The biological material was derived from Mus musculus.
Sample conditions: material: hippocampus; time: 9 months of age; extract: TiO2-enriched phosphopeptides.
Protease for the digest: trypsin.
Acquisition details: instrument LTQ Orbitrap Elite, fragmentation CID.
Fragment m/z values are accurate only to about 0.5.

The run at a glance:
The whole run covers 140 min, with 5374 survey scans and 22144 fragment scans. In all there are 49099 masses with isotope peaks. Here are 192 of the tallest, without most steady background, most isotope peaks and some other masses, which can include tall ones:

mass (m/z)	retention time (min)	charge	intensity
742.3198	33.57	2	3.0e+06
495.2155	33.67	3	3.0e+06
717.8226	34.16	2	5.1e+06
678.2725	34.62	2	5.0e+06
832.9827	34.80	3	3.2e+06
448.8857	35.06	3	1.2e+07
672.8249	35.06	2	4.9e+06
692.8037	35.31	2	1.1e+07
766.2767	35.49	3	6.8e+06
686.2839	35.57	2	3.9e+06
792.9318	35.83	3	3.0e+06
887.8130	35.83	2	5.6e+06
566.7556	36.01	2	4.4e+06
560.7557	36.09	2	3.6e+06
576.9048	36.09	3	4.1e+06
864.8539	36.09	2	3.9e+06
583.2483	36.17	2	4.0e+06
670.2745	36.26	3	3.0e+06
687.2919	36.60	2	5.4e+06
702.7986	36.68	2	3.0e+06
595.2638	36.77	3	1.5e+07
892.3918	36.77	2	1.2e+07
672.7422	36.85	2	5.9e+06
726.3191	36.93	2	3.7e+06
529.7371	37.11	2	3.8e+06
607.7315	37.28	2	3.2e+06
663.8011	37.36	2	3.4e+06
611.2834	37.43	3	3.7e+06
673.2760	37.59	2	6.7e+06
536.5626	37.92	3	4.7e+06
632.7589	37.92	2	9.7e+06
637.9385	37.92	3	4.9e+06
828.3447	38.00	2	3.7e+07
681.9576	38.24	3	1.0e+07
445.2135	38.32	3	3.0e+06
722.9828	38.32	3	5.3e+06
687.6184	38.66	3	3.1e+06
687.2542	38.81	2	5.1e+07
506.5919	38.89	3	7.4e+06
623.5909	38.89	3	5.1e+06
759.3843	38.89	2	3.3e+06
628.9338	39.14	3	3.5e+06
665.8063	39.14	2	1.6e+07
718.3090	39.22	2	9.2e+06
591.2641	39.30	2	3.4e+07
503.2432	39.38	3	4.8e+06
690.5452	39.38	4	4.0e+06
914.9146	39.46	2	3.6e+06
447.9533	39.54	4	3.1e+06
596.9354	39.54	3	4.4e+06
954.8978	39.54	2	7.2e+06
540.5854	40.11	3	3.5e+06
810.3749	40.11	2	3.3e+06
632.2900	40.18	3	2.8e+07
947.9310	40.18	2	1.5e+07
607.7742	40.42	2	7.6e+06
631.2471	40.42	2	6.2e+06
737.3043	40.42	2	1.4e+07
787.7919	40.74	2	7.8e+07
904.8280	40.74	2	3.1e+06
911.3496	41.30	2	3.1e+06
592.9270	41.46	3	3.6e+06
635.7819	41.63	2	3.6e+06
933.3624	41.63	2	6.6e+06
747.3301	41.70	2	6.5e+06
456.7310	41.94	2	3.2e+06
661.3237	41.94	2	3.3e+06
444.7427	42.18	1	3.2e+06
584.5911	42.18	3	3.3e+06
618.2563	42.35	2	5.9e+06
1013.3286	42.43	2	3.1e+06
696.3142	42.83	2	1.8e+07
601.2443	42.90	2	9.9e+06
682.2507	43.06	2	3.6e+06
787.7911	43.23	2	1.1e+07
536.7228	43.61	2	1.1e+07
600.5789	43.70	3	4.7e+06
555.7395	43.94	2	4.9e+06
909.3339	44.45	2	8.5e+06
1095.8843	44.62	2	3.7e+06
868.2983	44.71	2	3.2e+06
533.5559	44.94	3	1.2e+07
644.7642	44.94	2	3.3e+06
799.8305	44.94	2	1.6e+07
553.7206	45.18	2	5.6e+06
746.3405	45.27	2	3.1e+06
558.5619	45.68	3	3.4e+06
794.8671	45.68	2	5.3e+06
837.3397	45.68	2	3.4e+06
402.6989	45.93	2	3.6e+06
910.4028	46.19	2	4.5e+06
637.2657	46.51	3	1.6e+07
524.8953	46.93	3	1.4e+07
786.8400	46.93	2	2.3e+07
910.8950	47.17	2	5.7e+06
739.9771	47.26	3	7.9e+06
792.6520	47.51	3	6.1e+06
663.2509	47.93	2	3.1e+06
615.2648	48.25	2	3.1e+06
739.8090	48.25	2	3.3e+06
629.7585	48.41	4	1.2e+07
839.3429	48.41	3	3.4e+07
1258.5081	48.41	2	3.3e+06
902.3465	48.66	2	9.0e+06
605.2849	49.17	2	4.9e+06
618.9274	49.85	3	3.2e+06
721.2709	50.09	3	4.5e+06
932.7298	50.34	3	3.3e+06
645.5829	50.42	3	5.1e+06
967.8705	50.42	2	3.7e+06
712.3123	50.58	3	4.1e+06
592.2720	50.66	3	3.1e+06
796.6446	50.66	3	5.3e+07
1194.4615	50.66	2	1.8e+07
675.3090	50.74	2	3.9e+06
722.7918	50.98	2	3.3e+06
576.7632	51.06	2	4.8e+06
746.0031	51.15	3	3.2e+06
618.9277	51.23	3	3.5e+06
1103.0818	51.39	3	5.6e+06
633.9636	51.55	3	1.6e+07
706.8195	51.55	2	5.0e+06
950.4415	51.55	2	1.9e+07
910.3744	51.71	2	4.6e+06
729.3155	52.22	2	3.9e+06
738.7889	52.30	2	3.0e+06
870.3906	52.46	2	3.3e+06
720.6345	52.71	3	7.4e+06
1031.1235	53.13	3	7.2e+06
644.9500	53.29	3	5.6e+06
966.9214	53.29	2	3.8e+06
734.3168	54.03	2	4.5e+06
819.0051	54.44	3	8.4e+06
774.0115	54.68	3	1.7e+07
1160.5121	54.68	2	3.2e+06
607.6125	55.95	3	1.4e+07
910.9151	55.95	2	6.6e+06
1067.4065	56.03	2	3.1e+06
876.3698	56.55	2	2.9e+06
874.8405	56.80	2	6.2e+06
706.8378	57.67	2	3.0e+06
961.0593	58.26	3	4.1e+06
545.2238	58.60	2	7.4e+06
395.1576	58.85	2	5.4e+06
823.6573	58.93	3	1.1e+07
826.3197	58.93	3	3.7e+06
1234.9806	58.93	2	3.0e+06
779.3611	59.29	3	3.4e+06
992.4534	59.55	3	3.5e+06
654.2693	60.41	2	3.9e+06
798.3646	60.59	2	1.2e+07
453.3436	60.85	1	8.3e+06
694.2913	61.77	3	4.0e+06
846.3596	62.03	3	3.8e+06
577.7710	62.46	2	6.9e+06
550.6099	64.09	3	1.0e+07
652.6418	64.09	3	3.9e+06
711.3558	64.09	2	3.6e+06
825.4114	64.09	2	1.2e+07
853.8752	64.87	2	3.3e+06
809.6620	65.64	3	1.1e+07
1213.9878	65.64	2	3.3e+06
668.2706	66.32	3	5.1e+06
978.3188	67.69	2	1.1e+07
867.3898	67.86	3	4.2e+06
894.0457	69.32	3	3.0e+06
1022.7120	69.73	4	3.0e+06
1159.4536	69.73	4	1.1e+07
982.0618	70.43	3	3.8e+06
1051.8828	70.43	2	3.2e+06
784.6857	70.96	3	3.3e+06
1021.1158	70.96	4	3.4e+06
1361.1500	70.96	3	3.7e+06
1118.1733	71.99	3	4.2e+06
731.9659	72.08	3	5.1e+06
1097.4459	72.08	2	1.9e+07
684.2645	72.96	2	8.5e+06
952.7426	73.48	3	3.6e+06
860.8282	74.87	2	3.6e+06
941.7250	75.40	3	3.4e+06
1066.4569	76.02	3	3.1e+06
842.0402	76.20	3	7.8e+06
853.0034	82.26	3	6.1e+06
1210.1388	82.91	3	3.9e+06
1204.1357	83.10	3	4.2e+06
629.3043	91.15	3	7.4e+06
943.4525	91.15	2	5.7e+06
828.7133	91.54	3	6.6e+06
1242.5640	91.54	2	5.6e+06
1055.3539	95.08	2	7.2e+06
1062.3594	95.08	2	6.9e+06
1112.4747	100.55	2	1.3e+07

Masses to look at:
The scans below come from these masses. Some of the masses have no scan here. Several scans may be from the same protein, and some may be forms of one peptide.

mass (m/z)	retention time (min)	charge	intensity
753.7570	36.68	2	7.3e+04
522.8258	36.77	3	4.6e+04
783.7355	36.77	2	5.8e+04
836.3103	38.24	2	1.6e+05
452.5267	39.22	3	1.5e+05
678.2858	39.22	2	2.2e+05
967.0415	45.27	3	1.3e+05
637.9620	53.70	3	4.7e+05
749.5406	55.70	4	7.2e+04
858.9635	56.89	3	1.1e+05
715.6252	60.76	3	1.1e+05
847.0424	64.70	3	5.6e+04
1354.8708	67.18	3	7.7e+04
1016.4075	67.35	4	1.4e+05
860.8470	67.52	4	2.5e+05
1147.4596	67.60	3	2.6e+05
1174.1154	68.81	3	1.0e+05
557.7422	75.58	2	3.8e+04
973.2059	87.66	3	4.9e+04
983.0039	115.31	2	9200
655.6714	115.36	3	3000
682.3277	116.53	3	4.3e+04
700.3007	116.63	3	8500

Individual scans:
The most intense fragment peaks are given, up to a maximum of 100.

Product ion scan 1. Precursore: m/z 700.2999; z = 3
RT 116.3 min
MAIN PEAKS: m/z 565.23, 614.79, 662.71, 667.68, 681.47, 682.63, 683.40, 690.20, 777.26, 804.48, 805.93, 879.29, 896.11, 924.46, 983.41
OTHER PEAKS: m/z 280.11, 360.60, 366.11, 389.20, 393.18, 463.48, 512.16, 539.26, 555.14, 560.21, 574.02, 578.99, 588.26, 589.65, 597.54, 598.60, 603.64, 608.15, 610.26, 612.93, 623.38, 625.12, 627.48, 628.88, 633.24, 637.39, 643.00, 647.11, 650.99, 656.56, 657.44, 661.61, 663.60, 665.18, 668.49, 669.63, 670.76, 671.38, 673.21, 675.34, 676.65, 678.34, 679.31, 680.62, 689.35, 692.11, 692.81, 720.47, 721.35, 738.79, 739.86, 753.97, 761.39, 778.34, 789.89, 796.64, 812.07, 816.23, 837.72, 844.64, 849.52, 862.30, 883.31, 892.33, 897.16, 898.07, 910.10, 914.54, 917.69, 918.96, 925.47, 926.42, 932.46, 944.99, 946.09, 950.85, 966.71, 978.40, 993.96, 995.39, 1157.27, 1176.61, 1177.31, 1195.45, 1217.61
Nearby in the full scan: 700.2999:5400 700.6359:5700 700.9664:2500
Fragment matches:
b3-H3PO4	280.11
y6^2+	360.60
b4-H3PO4 or y3-H2O	393.18
b5-H3PO4	560.21
y12-H3PO4^2+	614.79
y5	623.38
b11^2+	661.61
precursor-H3PO4^3+	667.68
b6-H3PO4	675.34
y7-H3PO4	679.31
b12-H2O^2+	681.47
b12^2+ or b13-H3PO4^2+	690.20
y6	720.47
b13^2+	738.79
y7	777.26
y7 M+1	778.34
b16-H3PO4^2+	879.29
y16-H3PO4^2+	896.11
y8	924.46
y8 M+1	925.47
y16^2+	944.99
b8-H2O	983.41
Call: LPS[Phospho]IS[Phospho]DLDSSFGPVLS[Phospho]PK (prob. 60%); alternatively LPS[Phospho]ISDLDS[Phospho]SFGPVLS[Phospho]PK (prob. 25%); alternatively LPS[Phospho]ISDLDSS[Phospho]FGPVLS[Phospho]PK (prob. 10%)
These differ only in where the modification sits.

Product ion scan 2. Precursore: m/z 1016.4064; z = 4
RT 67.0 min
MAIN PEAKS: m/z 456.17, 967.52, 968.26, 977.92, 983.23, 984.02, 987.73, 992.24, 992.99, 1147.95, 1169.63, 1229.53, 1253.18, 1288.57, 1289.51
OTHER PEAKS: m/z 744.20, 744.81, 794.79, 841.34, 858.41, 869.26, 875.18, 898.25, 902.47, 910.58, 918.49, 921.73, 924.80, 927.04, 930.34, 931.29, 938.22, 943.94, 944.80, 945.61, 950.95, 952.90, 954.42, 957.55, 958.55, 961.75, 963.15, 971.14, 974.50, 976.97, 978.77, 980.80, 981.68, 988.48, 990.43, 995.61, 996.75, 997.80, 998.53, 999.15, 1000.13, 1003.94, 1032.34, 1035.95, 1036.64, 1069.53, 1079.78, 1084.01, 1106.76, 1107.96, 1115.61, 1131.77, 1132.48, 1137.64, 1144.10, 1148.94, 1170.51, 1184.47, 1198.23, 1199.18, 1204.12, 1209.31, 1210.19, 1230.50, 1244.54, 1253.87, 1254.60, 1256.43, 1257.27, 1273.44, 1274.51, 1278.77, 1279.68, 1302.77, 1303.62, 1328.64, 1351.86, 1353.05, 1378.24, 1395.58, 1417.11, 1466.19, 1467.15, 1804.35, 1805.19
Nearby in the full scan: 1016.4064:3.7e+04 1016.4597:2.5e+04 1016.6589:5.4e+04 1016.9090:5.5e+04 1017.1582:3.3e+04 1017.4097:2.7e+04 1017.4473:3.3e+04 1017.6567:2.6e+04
Fragment matches:
y4	456.17
y19^3+ or y13^2+	744.20
b7-NH3	841.34
b7	858.41
y22^3+	875.18
b8	957.55
precursor-H3PO4^4+	992.24
y10	1132.48
y30^3+	1169.63
y20^2+	1199.18
y21-H2O^2+	1254.60
y23^2+	1395.58
b25-H3PO4^2+	1417.11
Call: VVETQWDVSSAAS[Phospho]PES[Phospho]PEEC[Carbamidomethyl]ARPEEPAS[Phospho]PEDPPSR (prob. 40%); alternatively anything else (prob. 60%)

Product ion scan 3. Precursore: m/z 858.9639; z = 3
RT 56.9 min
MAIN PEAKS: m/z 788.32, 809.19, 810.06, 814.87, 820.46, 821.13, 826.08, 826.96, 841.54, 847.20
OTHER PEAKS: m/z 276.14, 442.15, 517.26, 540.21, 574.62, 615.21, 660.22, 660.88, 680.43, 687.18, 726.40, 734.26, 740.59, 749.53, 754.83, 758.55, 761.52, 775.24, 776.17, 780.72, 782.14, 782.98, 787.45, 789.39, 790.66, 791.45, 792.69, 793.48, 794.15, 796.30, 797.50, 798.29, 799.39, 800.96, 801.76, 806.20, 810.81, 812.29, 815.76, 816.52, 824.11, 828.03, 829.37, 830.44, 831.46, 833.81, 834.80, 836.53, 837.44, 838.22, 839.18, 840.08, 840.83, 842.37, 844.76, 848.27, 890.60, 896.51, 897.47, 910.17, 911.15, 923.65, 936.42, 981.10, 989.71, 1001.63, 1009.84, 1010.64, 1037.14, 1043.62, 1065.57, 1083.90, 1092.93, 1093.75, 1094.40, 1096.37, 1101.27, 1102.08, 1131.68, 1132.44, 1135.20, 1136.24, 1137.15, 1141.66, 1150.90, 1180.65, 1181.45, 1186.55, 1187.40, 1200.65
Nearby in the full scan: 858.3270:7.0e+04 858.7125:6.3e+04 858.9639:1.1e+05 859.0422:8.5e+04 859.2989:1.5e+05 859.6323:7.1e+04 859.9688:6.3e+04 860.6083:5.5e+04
Fragment matches:
y2	276.14
y5-H3PO4	517.26
y5	615.21
y7-H3PO4	812.29
precursor-H3PO4^3+	826.08
b7-NH3 or y14-H2O^2+	847.20
y9	1096.37
y19^2+	1180.65
Call: QSPDEFC[Carbamidomethyl]HSDFEDAS[Phospho]QGS[Phospho]DTR (prob. 60%); alternatively QSPDEFC[Carbamidomethyl]HS[Phospho]DFEDASQGS[Phospho]DTR (prob. 25%); alternatively QS[Phospho]PDEFC[Carbamidomethyl]HSDFEDASQGS[Phospho]DTR (prob. 10%)
These differ only in where the modification sits.

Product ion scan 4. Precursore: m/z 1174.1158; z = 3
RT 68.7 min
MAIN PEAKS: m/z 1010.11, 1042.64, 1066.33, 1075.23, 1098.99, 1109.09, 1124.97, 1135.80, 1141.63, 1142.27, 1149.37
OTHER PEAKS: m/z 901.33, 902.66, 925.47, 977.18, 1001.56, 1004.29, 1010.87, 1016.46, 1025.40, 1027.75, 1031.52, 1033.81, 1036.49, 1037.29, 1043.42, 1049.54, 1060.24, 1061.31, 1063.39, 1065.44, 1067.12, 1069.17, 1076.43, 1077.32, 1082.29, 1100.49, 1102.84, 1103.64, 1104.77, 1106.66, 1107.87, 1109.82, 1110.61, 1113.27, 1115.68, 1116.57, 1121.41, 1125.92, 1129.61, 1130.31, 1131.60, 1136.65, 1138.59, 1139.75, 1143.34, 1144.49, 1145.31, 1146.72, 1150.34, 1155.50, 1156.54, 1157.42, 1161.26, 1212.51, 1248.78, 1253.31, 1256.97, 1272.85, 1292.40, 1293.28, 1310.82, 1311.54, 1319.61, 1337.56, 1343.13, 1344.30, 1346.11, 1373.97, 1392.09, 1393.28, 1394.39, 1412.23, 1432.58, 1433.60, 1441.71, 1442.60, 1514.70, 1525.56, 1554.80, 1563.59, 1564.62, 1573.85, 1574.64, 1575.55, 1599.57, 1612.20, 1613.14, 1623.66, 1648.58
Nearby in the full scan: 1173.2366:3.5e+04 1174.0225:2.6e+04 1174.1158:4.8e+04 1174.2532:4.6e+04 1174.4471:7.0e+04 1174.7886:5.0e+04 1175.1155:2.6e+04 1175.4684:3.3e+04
Fragment matches:
y8	901.33
y16^2+	1010.11
y9	1016.46
y26-H3PO4^3+ or y25^3+	1042.64
y26^3+	1075.23
y27^3+	1098.99
precursor-H3PO4^3+	1141.63
y10	1145.31
y11	1292.40
y25^2+	1563.59
y26^2+	1612.20
Call: LLAPEDVKQS[Phospho]PDEFC[Carbamidomethyl]HS[Phospho]DFEDASQGS[Phospho]DTR (prob. 45%); alternatively LLAPEDVKQS[Phospho]PDEFC[Carbamidomethyl]HS[Phospho]DFEDAS[Phospho]QGSDTR (prob. 30%); alternatively LLAPEDVKQS[Phospho]PDEFC[Carbamidomethyl]HS[Phospho]DFEDASQGSDT[Phospho]R (prob. 20%)
These differ only in where the modification sits.

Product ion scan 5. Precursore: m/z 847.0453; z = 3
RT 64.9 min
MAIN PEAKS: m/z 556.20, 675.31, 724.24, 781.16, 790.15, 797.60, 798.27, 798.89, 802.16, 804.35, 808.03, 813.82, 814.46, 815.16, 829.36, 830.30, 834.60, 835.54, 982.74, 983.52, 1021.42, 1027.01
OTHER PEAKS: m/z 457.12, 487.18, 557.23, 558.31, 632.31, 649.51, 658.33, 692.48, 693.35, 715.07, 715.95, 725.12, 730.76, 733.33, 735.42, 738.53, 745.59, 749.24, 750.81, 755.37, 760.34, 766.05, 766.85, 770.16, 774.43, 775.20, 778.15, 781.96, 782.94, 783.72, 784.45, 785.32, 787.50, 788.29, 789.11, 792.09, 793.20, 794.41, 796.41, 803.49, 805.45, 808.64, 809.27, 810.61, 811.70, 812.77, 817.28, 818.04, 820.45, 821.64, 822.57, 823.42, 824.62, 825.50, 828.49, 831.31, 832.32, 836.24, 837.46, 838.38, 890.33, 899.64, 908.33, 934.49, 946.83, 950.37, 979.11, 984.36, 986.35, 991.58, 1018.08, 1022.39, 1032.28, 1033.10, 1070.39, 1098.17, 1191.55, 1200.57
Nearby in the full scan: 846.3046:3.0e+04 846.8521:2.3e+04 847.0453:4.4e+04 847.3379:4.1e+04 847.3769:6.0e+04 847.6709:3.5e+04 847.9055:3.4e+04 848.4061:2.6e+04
Fragment matches:
y6	487.18
b5	556.20
b5 M+1	557.23
b13^2+	675.31
b7	724.24
b7 M+1	725.12
y9	784.45
y9 M+1	785.32
b8-H2O	803.49
precursor-H3PO4^3+	814.46
b16-H3PO4^2+	829.36
b9	950.37
b18-H2O^2+	982.74
b10	1021.42
b10 M+1	1022.39
b19^2+	1027.01
y12	1191.55
Call: LSPEEPAPEAPETPET[Phospho]PEAPGGSAV (prob. 55%); alternatively LSPEEPAPEAPET[Phospho]PETPEAPGGSAV (prob. 15%); alternatively anything else (prob. 30%)
These differ only in where the modification sits.

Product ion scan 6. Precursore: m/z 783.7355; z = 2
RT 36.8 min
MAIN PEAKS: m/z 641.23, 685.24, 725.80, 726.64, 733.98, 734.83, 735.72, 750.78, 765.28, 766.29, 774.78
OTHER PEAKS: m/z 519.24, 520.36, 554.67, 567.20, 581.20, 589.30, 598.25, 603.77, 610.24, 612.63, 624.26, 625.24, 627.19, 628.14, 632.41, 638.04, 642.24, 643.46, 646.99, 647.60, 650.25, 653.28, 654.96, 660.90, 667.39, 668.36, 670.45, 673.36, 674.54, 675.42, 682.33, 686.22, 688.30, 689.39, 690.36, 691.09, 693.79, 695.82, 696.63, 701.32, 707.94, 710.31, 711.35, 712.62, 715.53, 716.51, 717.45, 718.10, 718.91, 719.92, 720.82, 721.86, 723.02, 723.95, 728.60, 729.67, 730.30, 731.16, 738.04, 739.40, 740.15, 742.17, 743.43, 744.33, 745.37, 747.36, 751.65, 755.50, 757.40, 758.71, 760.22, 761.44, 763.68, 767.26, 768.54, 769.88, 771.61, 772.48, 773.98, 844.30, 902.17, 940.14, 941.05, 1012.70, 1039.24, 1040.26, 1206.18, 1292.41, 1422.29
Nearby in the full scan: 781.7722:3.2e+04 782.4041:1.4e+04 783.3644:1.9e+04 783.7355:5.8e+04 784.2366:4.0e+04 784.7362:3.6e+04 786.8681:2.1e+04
Fragment matches:
y7^2+	520.36
y9-H3PO4^2+	598.25
y8^2+	603.77
y4	627.19
y4 M+1	628.14
precursor-H3PO4^2+	734.83
precursor-H2O^2+	774.78
y6	902.17
b7	940.14
b7 M+1	941.05
y7	1039.24
y7 M+1	1040.26
Call: WSSS[Phospho]HC[Carbamidomethyl]DC[Carbamidomethyl]C[Carbamidomethyl]C[Carbamidomethyl]K (prob. 95%); alternatively WSS[Phospho]SHC[Carbamidomethyl]DC[Carbamidomethyl]C[Carbamidomethyl]C[Carbamidomethyl]K (prob. 5%)
These differ only in where the modification sits.

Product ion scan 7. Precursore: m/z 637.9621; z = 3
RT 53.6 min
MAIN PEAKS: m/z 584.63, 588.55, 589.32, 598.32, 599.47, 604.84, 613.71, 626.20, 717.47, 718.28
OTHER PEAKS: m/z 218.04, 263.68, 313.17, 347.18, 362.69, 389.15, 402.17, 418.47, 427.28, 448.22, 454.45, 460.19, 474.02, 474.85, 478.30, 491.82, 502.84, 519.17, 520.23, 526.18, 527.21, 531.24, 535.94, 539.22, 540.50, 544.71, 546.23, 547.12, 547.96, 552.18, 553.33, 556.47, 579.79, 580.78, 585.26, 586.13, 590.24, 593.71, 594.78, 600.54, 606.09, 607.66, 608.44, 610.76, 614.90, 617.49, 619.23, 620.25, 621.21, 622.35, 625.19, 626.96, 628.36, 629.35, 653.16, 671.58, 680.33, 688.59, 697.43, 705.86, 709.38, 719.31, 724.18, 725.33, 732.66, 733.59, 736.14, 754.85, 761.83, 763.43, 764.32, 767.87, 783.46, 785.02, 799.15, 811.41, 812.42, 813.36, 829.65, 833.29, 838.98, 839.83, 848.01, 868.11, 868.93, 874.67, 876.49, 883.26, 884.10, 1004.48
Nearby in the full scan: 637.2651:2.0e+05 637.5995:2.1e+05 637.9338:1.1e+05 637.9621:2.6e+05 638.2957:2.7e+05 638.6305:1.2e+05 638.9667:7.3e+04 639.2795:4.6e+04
Fragment matches:
y4	448.22
y10^2+	502.84
b6-H3PO4	539.22
y11^2+	553.33
y12^2+ or b12-H2O^2+	588.55
precursor-H3PO4^3+	604.84
b6-H2O	619.23
b6-NH3	620.25
b6-NH3 M+1	621.21
y13-H2O^2+	629.35
b8-H3PO4	709.38
Call: TGS[Phospho]PLTVATGNDQAATEAK (prob. 80%); alternatively T[Phospho]GSPLTVATGNDQAATEAK (prob. 15%)
These differ only in where the modification sits.

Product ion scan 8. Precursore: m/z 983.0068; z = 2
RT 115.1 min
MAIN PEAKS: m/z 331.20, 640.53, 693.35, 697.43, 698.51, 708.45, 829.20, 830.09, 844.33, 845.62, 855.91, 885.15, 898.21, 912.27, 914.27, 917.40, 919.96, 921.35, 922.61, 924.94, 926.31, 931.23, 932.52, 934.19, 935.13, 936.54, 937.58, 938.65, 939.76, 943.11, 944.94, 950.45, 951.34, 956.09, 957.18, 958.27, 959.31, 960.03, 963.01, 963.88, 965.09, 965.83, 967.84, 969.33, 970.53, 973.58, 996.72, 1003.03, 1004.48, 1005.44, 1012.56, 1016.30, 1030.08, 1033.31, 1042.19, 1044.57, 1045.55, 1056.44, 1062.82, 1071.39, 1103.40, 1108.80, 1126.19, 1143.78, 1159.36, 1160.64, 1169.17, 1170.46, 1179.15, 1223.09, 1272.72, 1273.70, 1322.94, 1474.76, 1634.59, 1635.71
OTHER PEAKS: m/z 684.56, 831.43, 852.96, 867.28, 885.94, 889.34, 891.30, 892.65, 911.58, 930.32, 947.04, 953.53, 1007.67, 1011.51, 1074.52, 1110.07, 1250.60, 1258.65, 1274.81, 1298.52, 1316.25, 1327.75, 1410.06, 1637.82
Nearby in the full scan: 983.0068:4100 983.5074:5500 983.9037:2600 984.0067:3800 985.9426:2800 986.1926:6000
Fragment matches:
y3	331.20
y6	640.53
b6	693.35
y7	697.43
b7-H3PO4	708.45
y8	844.33
b8	921.35
precursor-H3PO4^2+	934.19
y10	1044.57
y10 M+1	1045.55
b10-H2O	1103.40
b11-H3PO4	1170.46
b11-H2O	1250.60
y12	1272.72
y12 M+1	1273.70
y14	1474.76
b15	1634.59
b15 M+1	1635.71
Call: LPS[Phospho]ISDLDSIFGPVLSPK (prob. 90%); alternatively LPSIS[Phospho]DLDSIFGPVLSPK (prob. 5%)
These differ only in where the modification sits.

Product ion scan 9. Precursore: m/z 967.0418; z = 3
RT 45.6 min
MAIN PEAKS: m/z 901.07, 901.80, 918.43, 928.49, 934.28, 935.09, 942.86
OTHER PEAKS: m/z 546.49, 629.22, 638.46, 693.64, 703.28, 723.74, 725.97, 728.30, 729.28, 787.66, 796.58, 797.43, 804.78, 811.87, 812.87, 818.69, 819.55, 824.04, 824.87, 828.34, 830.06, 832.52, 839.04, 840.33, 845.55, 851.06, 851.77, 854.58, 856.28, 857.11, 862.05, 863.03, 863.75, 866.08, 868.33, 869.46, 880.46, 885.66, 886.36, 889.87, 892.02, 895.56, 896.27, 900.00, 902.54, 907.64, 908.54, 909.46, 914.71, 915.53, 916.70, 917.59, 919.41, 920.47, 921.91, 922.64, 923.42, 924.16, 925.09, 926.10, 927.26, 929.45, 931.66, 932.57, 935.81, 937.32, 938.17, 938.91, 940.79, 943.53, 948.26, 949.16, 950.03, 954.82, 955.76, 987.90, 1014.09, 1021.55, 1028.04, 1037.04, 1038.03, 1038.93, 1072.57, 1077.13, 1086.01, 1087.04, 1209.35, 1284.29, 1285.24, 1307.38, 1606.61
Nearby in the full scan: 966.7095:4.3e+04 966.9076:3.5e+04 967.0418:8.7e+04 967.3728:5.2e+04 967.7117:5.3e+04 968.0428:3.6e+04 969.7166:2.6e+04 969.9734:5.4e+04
Fragment matches:
y6	728.30
y6 M+1	729.28
y14^2+	796.58
b7	824.04
b7 M+1	824.87
y24^3+	928.49
precursor-H3PO4^3+	934.28
b9-H3PO4	938.17
b19-H3PO4^2+	1037.04
y18^2+	1038.03
b11	1307.38
Call: DTDS[Phospho]TGS[Phospho]PDRDGMQPSPHEPPYHSK at M+1 (prob. 30%); alternatively DT[Phospho]DSTGS[Phospho]PDRDGMQPSPHEPPYHSK at M+1 (prob. 20%); alternatively DTDST[Phospho]GS[Phospho]PDRDGMQPSPHEPPYHSK at M+1 (prob. 10%); alternatively anything else (prob. 40%)
These differ only in where the modification sits.

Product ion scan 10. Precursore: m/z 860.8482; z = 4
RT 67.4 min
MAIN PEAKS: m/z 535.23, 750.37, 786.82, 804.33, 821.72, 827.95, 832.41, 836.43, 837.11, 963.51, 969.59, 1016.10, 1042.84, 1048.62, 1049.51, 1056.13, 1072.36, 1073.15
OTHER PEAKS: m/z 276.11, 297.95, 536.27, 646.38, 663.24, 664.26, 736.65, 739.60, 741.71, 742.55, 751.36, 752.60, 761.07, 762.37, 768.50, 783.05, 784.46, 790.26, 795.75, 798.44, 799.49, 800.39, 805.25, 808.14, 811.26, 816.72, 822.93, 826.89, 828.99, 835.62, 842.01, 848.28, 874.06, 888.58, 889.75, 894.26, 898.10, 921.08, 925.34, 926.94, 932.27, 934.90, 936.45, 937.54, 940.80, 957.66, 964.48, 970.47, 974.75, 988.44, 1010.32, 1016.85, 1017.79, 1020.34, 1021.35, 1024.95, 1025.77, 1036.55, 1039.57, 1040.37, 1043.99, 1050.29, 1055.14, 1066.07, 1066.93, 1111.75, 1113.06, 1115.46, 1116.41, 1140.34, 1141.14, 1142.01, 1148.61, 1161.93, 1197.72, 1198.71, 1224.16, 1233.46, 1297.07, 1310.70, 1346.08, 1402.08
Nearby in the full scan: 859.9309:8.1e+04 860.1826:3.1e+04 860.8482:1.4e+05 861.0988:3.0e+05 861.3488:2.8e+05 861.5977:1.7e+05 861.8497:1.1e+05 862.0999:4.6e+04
Fragment matches:
y2	276.11
y5	535.23
y5 M+1	536.27
y6	663.24
y7	750.37
y7 M+1	751.36
y8-NH3	804.33
y8-NH3 M+1	805.25
precursor-H3PO4^4+	836.43
b22^3+	898.10
y9	936.45
b24^3+ or y16^2+	969.59
y25^3+ or y26-H3PO4^3+	1016.10
y26^3+ or b17-H2O^2+	1048.62
b27^3+	1056.13
b18-H3PO4^2+	1066.07
y27^3+	1072.36
b22-H3PO4^2+	1297.07
b22^2+	1346.08
Call: LLAPEDVKQS[Phospho]PDEFC[Carbamidomethyl]HS[Phospho]DFEDASQGSDTR (prob. 98%)

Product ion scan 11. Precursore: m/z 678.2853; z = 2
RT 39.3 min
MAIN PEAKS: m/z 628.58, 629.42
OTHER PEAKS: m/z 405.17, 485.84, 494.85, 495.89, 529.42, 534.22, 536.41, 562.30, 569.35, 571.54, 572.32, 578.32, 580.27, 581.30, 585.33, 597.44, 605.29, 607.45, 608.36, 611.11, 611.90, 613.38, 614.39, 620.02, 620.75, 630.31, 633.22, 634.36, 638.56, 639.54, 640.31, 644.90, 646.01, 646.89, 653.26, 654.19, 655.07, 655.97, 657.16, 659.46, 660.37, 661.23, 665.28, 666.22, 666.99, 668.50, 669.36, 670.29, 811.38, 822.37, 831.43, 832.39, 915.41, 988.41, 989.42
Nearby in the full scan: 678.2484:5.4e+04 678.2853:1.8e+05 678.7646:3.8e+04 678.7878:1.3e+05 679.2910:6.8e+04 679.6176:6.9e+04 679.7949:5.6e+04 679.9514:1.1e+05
Fragment matches:
b4	534.22
y5	620.02
Call: QFEEDSQSEEK (prob. 90%)

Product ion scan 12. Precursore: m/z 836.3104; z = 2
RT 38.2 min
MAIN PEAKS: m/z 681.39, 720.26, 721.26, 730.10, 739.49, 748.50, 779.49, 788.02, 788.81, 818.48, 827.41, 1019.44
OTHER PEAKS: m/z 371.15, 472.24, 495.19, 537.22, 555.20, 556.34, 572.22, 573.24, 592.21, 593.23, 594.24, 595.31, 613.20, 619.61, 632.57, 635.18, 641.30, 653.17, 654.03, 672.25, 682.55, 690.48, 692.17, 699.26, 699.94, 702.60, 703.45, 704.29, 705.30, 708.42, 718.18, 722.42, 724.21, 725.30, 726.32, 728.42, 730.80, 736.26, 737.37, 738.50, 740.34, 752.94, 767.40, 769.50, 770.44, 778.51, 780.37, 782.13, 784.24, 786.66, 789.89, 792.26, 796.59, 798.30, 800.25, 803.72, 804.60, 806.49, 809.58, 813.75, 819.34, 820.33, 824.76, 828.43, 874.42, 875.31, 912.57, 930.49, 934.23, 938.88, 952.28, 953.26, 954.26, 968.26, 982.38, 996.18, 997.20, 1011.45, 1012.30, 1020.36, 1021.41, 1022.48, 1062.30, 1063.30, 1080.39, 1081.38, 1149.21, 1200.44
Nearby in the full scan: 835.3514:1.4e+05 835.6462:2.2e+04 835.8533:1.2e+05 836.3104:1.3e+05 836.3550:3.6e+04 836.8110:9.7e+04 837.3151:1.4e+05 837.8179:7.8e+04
Fragment matches:
b6-H3PO4	555.20
b6-H3PO4 M+1	556.34
y4	592.21
y4 M+1	593.23
b6	653.17
b6 M+1	654.03
y5	720.26
b8-H3PO4	739.49
b8-H3PO4 M+1	740.34
precursor-H2O^2+	827.41
b9	952.28
b9 M+1	953.26
b10-H3PO4	982.38
y8	1019.44
y8 M+1	1020.36
b10-H2O	1062.30
b10	1080.39
b10 M+1	1081.38
Call: TPGTDT[Phospho]PSDQPC[Carbamidomethyl]C[Carbamidomethyl]R (prob. 95%)

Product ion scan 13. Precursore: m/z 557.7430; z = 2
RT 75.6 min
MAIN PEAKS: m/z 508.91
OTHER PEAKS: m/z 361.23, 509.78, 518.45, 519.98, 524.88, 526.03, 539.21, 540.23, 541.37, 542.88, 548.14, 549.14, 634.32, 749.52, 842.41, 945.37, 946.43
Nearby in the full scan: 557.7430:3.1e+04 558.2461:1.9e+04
Fragment matches:
y2	361.23
precursor-H3PO4^2+	508.91
b7-H3PO4	842.41
Call: VS[Phospho]VDC[Carbamidomethyl]LWR (prob. 99%)

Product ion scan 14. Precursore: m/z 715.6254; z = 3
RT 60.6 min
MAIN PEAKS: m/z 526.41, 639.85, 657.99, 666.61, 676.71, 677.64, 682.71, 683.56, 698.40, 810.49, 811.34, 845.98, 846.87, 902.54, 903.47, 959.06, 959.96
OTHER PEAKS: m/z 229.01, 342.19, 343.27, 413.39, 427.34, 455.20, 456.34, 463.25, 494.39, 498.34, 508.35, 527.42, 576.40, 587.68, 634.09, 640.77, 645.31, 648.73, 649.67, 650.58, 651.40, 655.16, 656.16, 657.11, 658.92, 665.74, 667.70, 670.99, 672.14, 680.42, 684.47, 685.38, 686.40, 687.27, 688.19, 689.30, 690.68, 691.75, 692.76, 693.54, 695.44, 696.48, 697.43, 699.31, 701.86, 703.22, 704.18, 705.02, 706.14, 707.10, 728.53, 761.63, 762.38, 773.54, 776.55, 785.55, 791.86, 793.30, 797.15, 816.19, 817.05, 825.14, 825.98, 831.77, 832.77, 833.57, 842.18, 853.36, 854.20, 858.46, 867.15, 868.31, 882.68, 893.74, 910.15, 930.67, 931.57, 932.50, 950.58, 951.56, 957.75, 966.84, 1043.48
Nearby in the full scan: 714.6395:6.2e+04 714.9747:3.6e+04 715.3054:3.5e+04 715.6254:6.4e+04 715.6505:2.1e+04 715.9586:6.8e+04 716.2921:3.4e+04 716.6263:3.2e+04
Fragment matches:
b2	229.01
b3	342.19
b4	455.20
b4 M+1	456.34
b5	526.41
b5 M+1	527.42
y17^3+	639.85
b12^2+ or b13-H3PO4^2+	676.71
y18^3+	677.64
precursor-H3PO4^3+	682.71
y7	793.30
y14^2+	810.49
y15^2+	845.98
y16^2+	902.54
y17^2+	959.06
Call: DIILAPESC[Carbamidomethyl]EGS[Phospho]PSSAHS[Phospho]K (prob. 25%); alternatively DIILAPES[Phospho]C[Carbamidomethyl]EGSPSSAHS[Phospho]K (prob. 20%); alternatively DIILAPESC[Carbamidomethyl]EGS[Phospho]PSS[Phospho]AHSK (prob. 10%); alternatively DIILAPES[Phospho]C[Carbamidomethyl]EGSPSS[Phospho]AHSK (prob. 10%); alternatively anything else (prob. 35%)
These differ only in where the modification sits.

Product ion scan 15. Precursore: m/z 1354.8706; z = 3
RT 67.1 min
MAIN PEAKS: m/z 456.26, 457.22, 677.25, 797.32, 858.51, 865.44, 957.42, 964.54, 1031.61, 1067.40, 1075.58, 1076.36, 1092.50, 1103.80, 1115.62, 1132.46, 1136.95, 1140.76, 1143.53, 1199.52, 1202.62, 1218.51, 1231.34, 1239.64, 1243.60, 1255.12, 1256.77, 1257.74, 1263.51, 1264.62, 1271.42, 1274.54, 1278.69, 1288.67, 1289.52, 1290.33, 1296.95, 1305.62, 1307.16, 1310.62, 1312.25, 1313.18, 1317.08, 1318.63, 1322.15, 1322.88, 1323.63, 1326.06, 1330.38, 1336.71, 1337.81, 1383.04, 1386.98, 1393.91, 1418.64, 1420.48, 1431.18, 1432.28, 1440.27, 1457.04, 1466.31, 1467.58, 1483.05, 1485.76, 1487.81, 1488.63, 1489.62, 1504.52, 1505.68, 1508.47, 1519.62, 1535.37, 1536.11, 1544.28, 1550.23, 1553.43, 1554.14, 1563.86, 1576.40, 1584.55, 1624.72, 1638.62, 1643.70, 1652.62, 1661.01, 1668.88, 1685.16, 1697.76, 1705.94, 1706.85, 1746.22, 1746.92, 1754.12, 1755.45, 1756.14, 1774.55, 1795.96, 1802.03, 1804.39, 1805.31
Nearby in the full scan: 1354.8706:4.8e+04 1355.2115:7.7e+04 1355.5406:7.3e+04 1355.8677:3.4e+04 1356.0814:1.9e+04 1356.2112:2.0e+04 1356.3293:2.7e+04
Fragment matches:
y4	456.26
y4 M+1	457.22
y7	797.32
b7	858.51
b8	957.42
y8	964.54
y18^2+	1067.40
y19^2+	1115.62
y10	1132.46
b11	1202.62
b22-H3PO4^2+	1239.64
y11-H2O	1243.60
y21^2+	1263.51
b22^2+	1288.67
y22^2+	1312.25
y24^2+	1431.18
y13	1487.81
y13 M+1	1488.63
b14-H2O	1519.62
b27^2+	1550.23
y27^2+	1553.43
b28-H3PO4^2+	1584.55
b28-H2O^2+	1624.72
y14	1643.70
y29^2+	1661.01
b30-H3PO4^2+ or y15-NH3	1697.76
b30^2+	1746.92
y30^2+	1754.12
b31-H3PO4^2+	1755.45
b31^2+	1804.39
Call: VVETQWDVSSAAS[Phospho]PES[Phospho]PEEC[Carbamidomethyl]ARPEEPAS[Phospho]PEDPPSR (prob. 80%); alternatively VVETQWDVS[Phospho]SAASPES[Phospho]PEEC[Carbamidomethyl]ARPEEPAS[Phospho]PEDPPSR (prob. 5%); alternatively anything else (prob. 15%)
These differ only in where the modification sits.

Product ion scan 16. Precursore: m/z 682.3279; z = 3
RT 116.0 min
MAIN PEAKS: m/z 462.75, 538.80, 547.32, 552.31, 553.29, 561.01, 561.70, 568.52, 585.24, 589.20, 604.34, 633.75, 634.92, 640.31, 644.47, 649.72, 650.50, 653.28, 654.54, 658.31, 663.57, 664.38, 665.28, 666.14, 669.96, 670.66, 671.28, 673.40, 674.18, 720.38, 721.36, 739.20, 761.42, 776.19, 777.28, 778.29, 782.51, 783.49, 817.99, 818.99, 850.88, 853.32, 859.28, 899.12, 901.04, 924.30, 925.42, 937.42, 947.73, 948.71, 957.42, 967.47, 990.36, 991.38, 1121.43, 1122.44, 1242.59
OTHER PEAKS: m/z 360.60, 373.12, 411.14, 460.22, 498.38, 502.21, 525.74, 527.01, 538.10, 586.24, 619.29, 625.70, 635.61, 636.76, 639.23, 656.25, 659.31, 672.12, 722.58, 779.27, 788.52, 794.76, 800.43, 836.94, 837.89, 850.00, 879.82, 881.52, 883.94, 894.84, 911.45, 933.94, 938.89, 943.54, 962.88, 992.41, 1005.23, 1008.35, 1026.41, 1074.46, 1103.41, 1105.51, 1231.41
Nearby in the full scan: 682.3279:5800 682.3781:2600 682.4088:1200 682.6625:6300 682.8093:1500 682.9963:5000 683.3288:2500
Fragment matches:
y6^2+	360.60
y3 or b4	411.14
y8^2+	462.75
b10-H2O^2+	552.31
b11-H2O^2+	625.70
b11^2+	634.92
precursor-H3PO4^3+	649.72
b12^2+	663.57
y6	720.38
y6 M+1	721.36
b14^2+	761.42
y7	777.28
y7 M+1	778.29
y14^2+ or b15^2+	817.99
b17-H3PO4^2+	901.04
y8	924.30
y8 M+1	925.42
b9	1008.35
y10-H3PO4	1026.41
b10	1121.43
b10 M+1	1122.44
Call: LPSIS[Phospho]DLDSIFGPVLS[Phospho]PK (prob. 50%); alternatively LPS[Phospho]ISDLDSIFGPVLS[Phospho]PK (prob. 40%)
These differ only in where the modification sits.

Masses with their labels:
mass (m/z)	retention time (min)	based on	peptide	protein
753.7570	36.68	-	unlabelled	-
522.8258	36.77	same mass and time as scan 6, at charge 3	WSSS[Phospho]HC[Carbamidomethyl]DC[Carbamidomethyl]C[Carbamidomethyl]C[Carbamidomethyl]K (site uncertain)	Kctd16
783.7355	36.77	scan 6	WSSS[Phospho]HC[Carbamidomethyl]DC[Carbamidomethyl]C[Carbamidomethyl]C[Carbamidomethyl]K (site uncertain)	Kctd16
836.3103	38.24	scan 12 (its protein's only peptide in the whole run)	TPGTDT[Phospho]PSDQPC[Carbamidomethyl]C[Carbamidomethyl]R	Sh3gl3 (rests on one peptide)
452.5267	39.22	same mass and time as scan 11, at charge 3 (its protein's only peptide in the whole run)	QFEEDSQSEEK	Cep70 (rests on one peptide)
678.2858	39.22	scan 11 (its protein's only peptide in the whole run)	QFEEDSQSEEK	Cep70 (rests on one peptide)
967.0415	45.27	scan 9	DTDS[Phospho]TGS[Phospho]PDRDGMQPSPHEPPYHSK at M+1 (only a guess)	Sgip1, if the peptide is right
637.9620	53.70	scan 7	TGS[Phospho]PLTVATGNDQAATEAK (site uncertain)	Sgip1
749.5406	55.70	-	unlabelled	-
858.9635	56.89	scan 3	QSPDEFC[Carbamidomethyl]HSDFEDAS[Phospho]QGS[Phospho]DTR (site uncertain)	Kctd16
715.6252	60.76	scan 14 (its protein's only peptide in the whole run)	DIILAPESC[Carbamidomethyl]EGS[Phospho]PSSAHS[Phospho]K (only a guess)	Llgl1, if the peptide is right (rests on one peptide)
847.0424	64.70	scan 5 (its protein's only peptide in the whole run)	LSPEEPAPEAPETPET[Phospho]PEAPGGSAV (uncertain)	Tsc22d3, if the peptide is right (rests on one peptide)
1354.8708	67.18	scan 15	VVETQWDVSSAAS[Phospho]PES[Phospho]PEEC[Carbamidomethyl]ARPEEPAS[Phospho]PEDPPSR (site uncertain)	Kbtbd11
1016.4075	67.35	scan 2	VVETQWDVSSAAS[Phospho]PES[Phospho]PEEC[Carbamidomethyl]ARPEEPAS[Phospho]PEDPPSR (only a guess)	Kbtbd11, if the peptide is right
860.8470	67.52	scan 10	LLAPEDVKQS[Phospho]PDEFC[Carbamidomethyl]HS[Phospho]DFEDASQGSDTR	Kctd16
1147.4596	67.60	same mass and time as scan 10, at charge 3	LLAPEDVKQS[Phospho]PDEFC[Carbamidomethyl]HS[Phospho]DFEDASQGSDTR	Kctd16
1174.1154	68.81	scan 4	LLAPEDVKQS[Phospho]PDEFC[Carbamidomethyl]HS[Phospho]DFEDASQGS[Phospho]DTR (site uncertain)	Kctd16
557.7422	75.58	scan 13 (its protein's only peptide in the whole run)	VS[Phospho]VDC[Carbamidomethyl]LWR	Nwd2 (rests on one peptide)
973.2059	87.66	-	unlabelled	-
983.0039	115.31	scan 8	LPS[Phospho]ISDLDSIFGPVLSPK (site uncertain)	Sgip1
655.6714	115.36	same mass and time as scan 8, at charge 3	LPS[Phospho]ISDLDSIFGPVLSPK (site uncertain)	Sgip1
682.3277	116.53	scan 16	LPSIS[Phospho]DLDSIFGPVLS[Phospho]PK (site uncertain)	Sgip1
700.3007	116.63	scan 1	LPS[Phospho]IS[Phospho]DLDSSFGPVLS[Phospho]PK (site uncertain)	a variant or close relative of Sgip1

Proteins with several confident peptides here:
- Scans 1, 7, 8 and 16: 3 peptides of SH3-containing GRB2-like protein 3-interacting protein 1 (Sgip1, Q8VD37) or of its close relatives. Scan 9 may belong here too.
- Scans 3, 4, 6 and 10: 3 peptides of BTB/POZ domain-containing protein KCTD16 (Kctd16, Q5DTY9). These scans cover residues 121-149 and 283-293 of its 427 residues.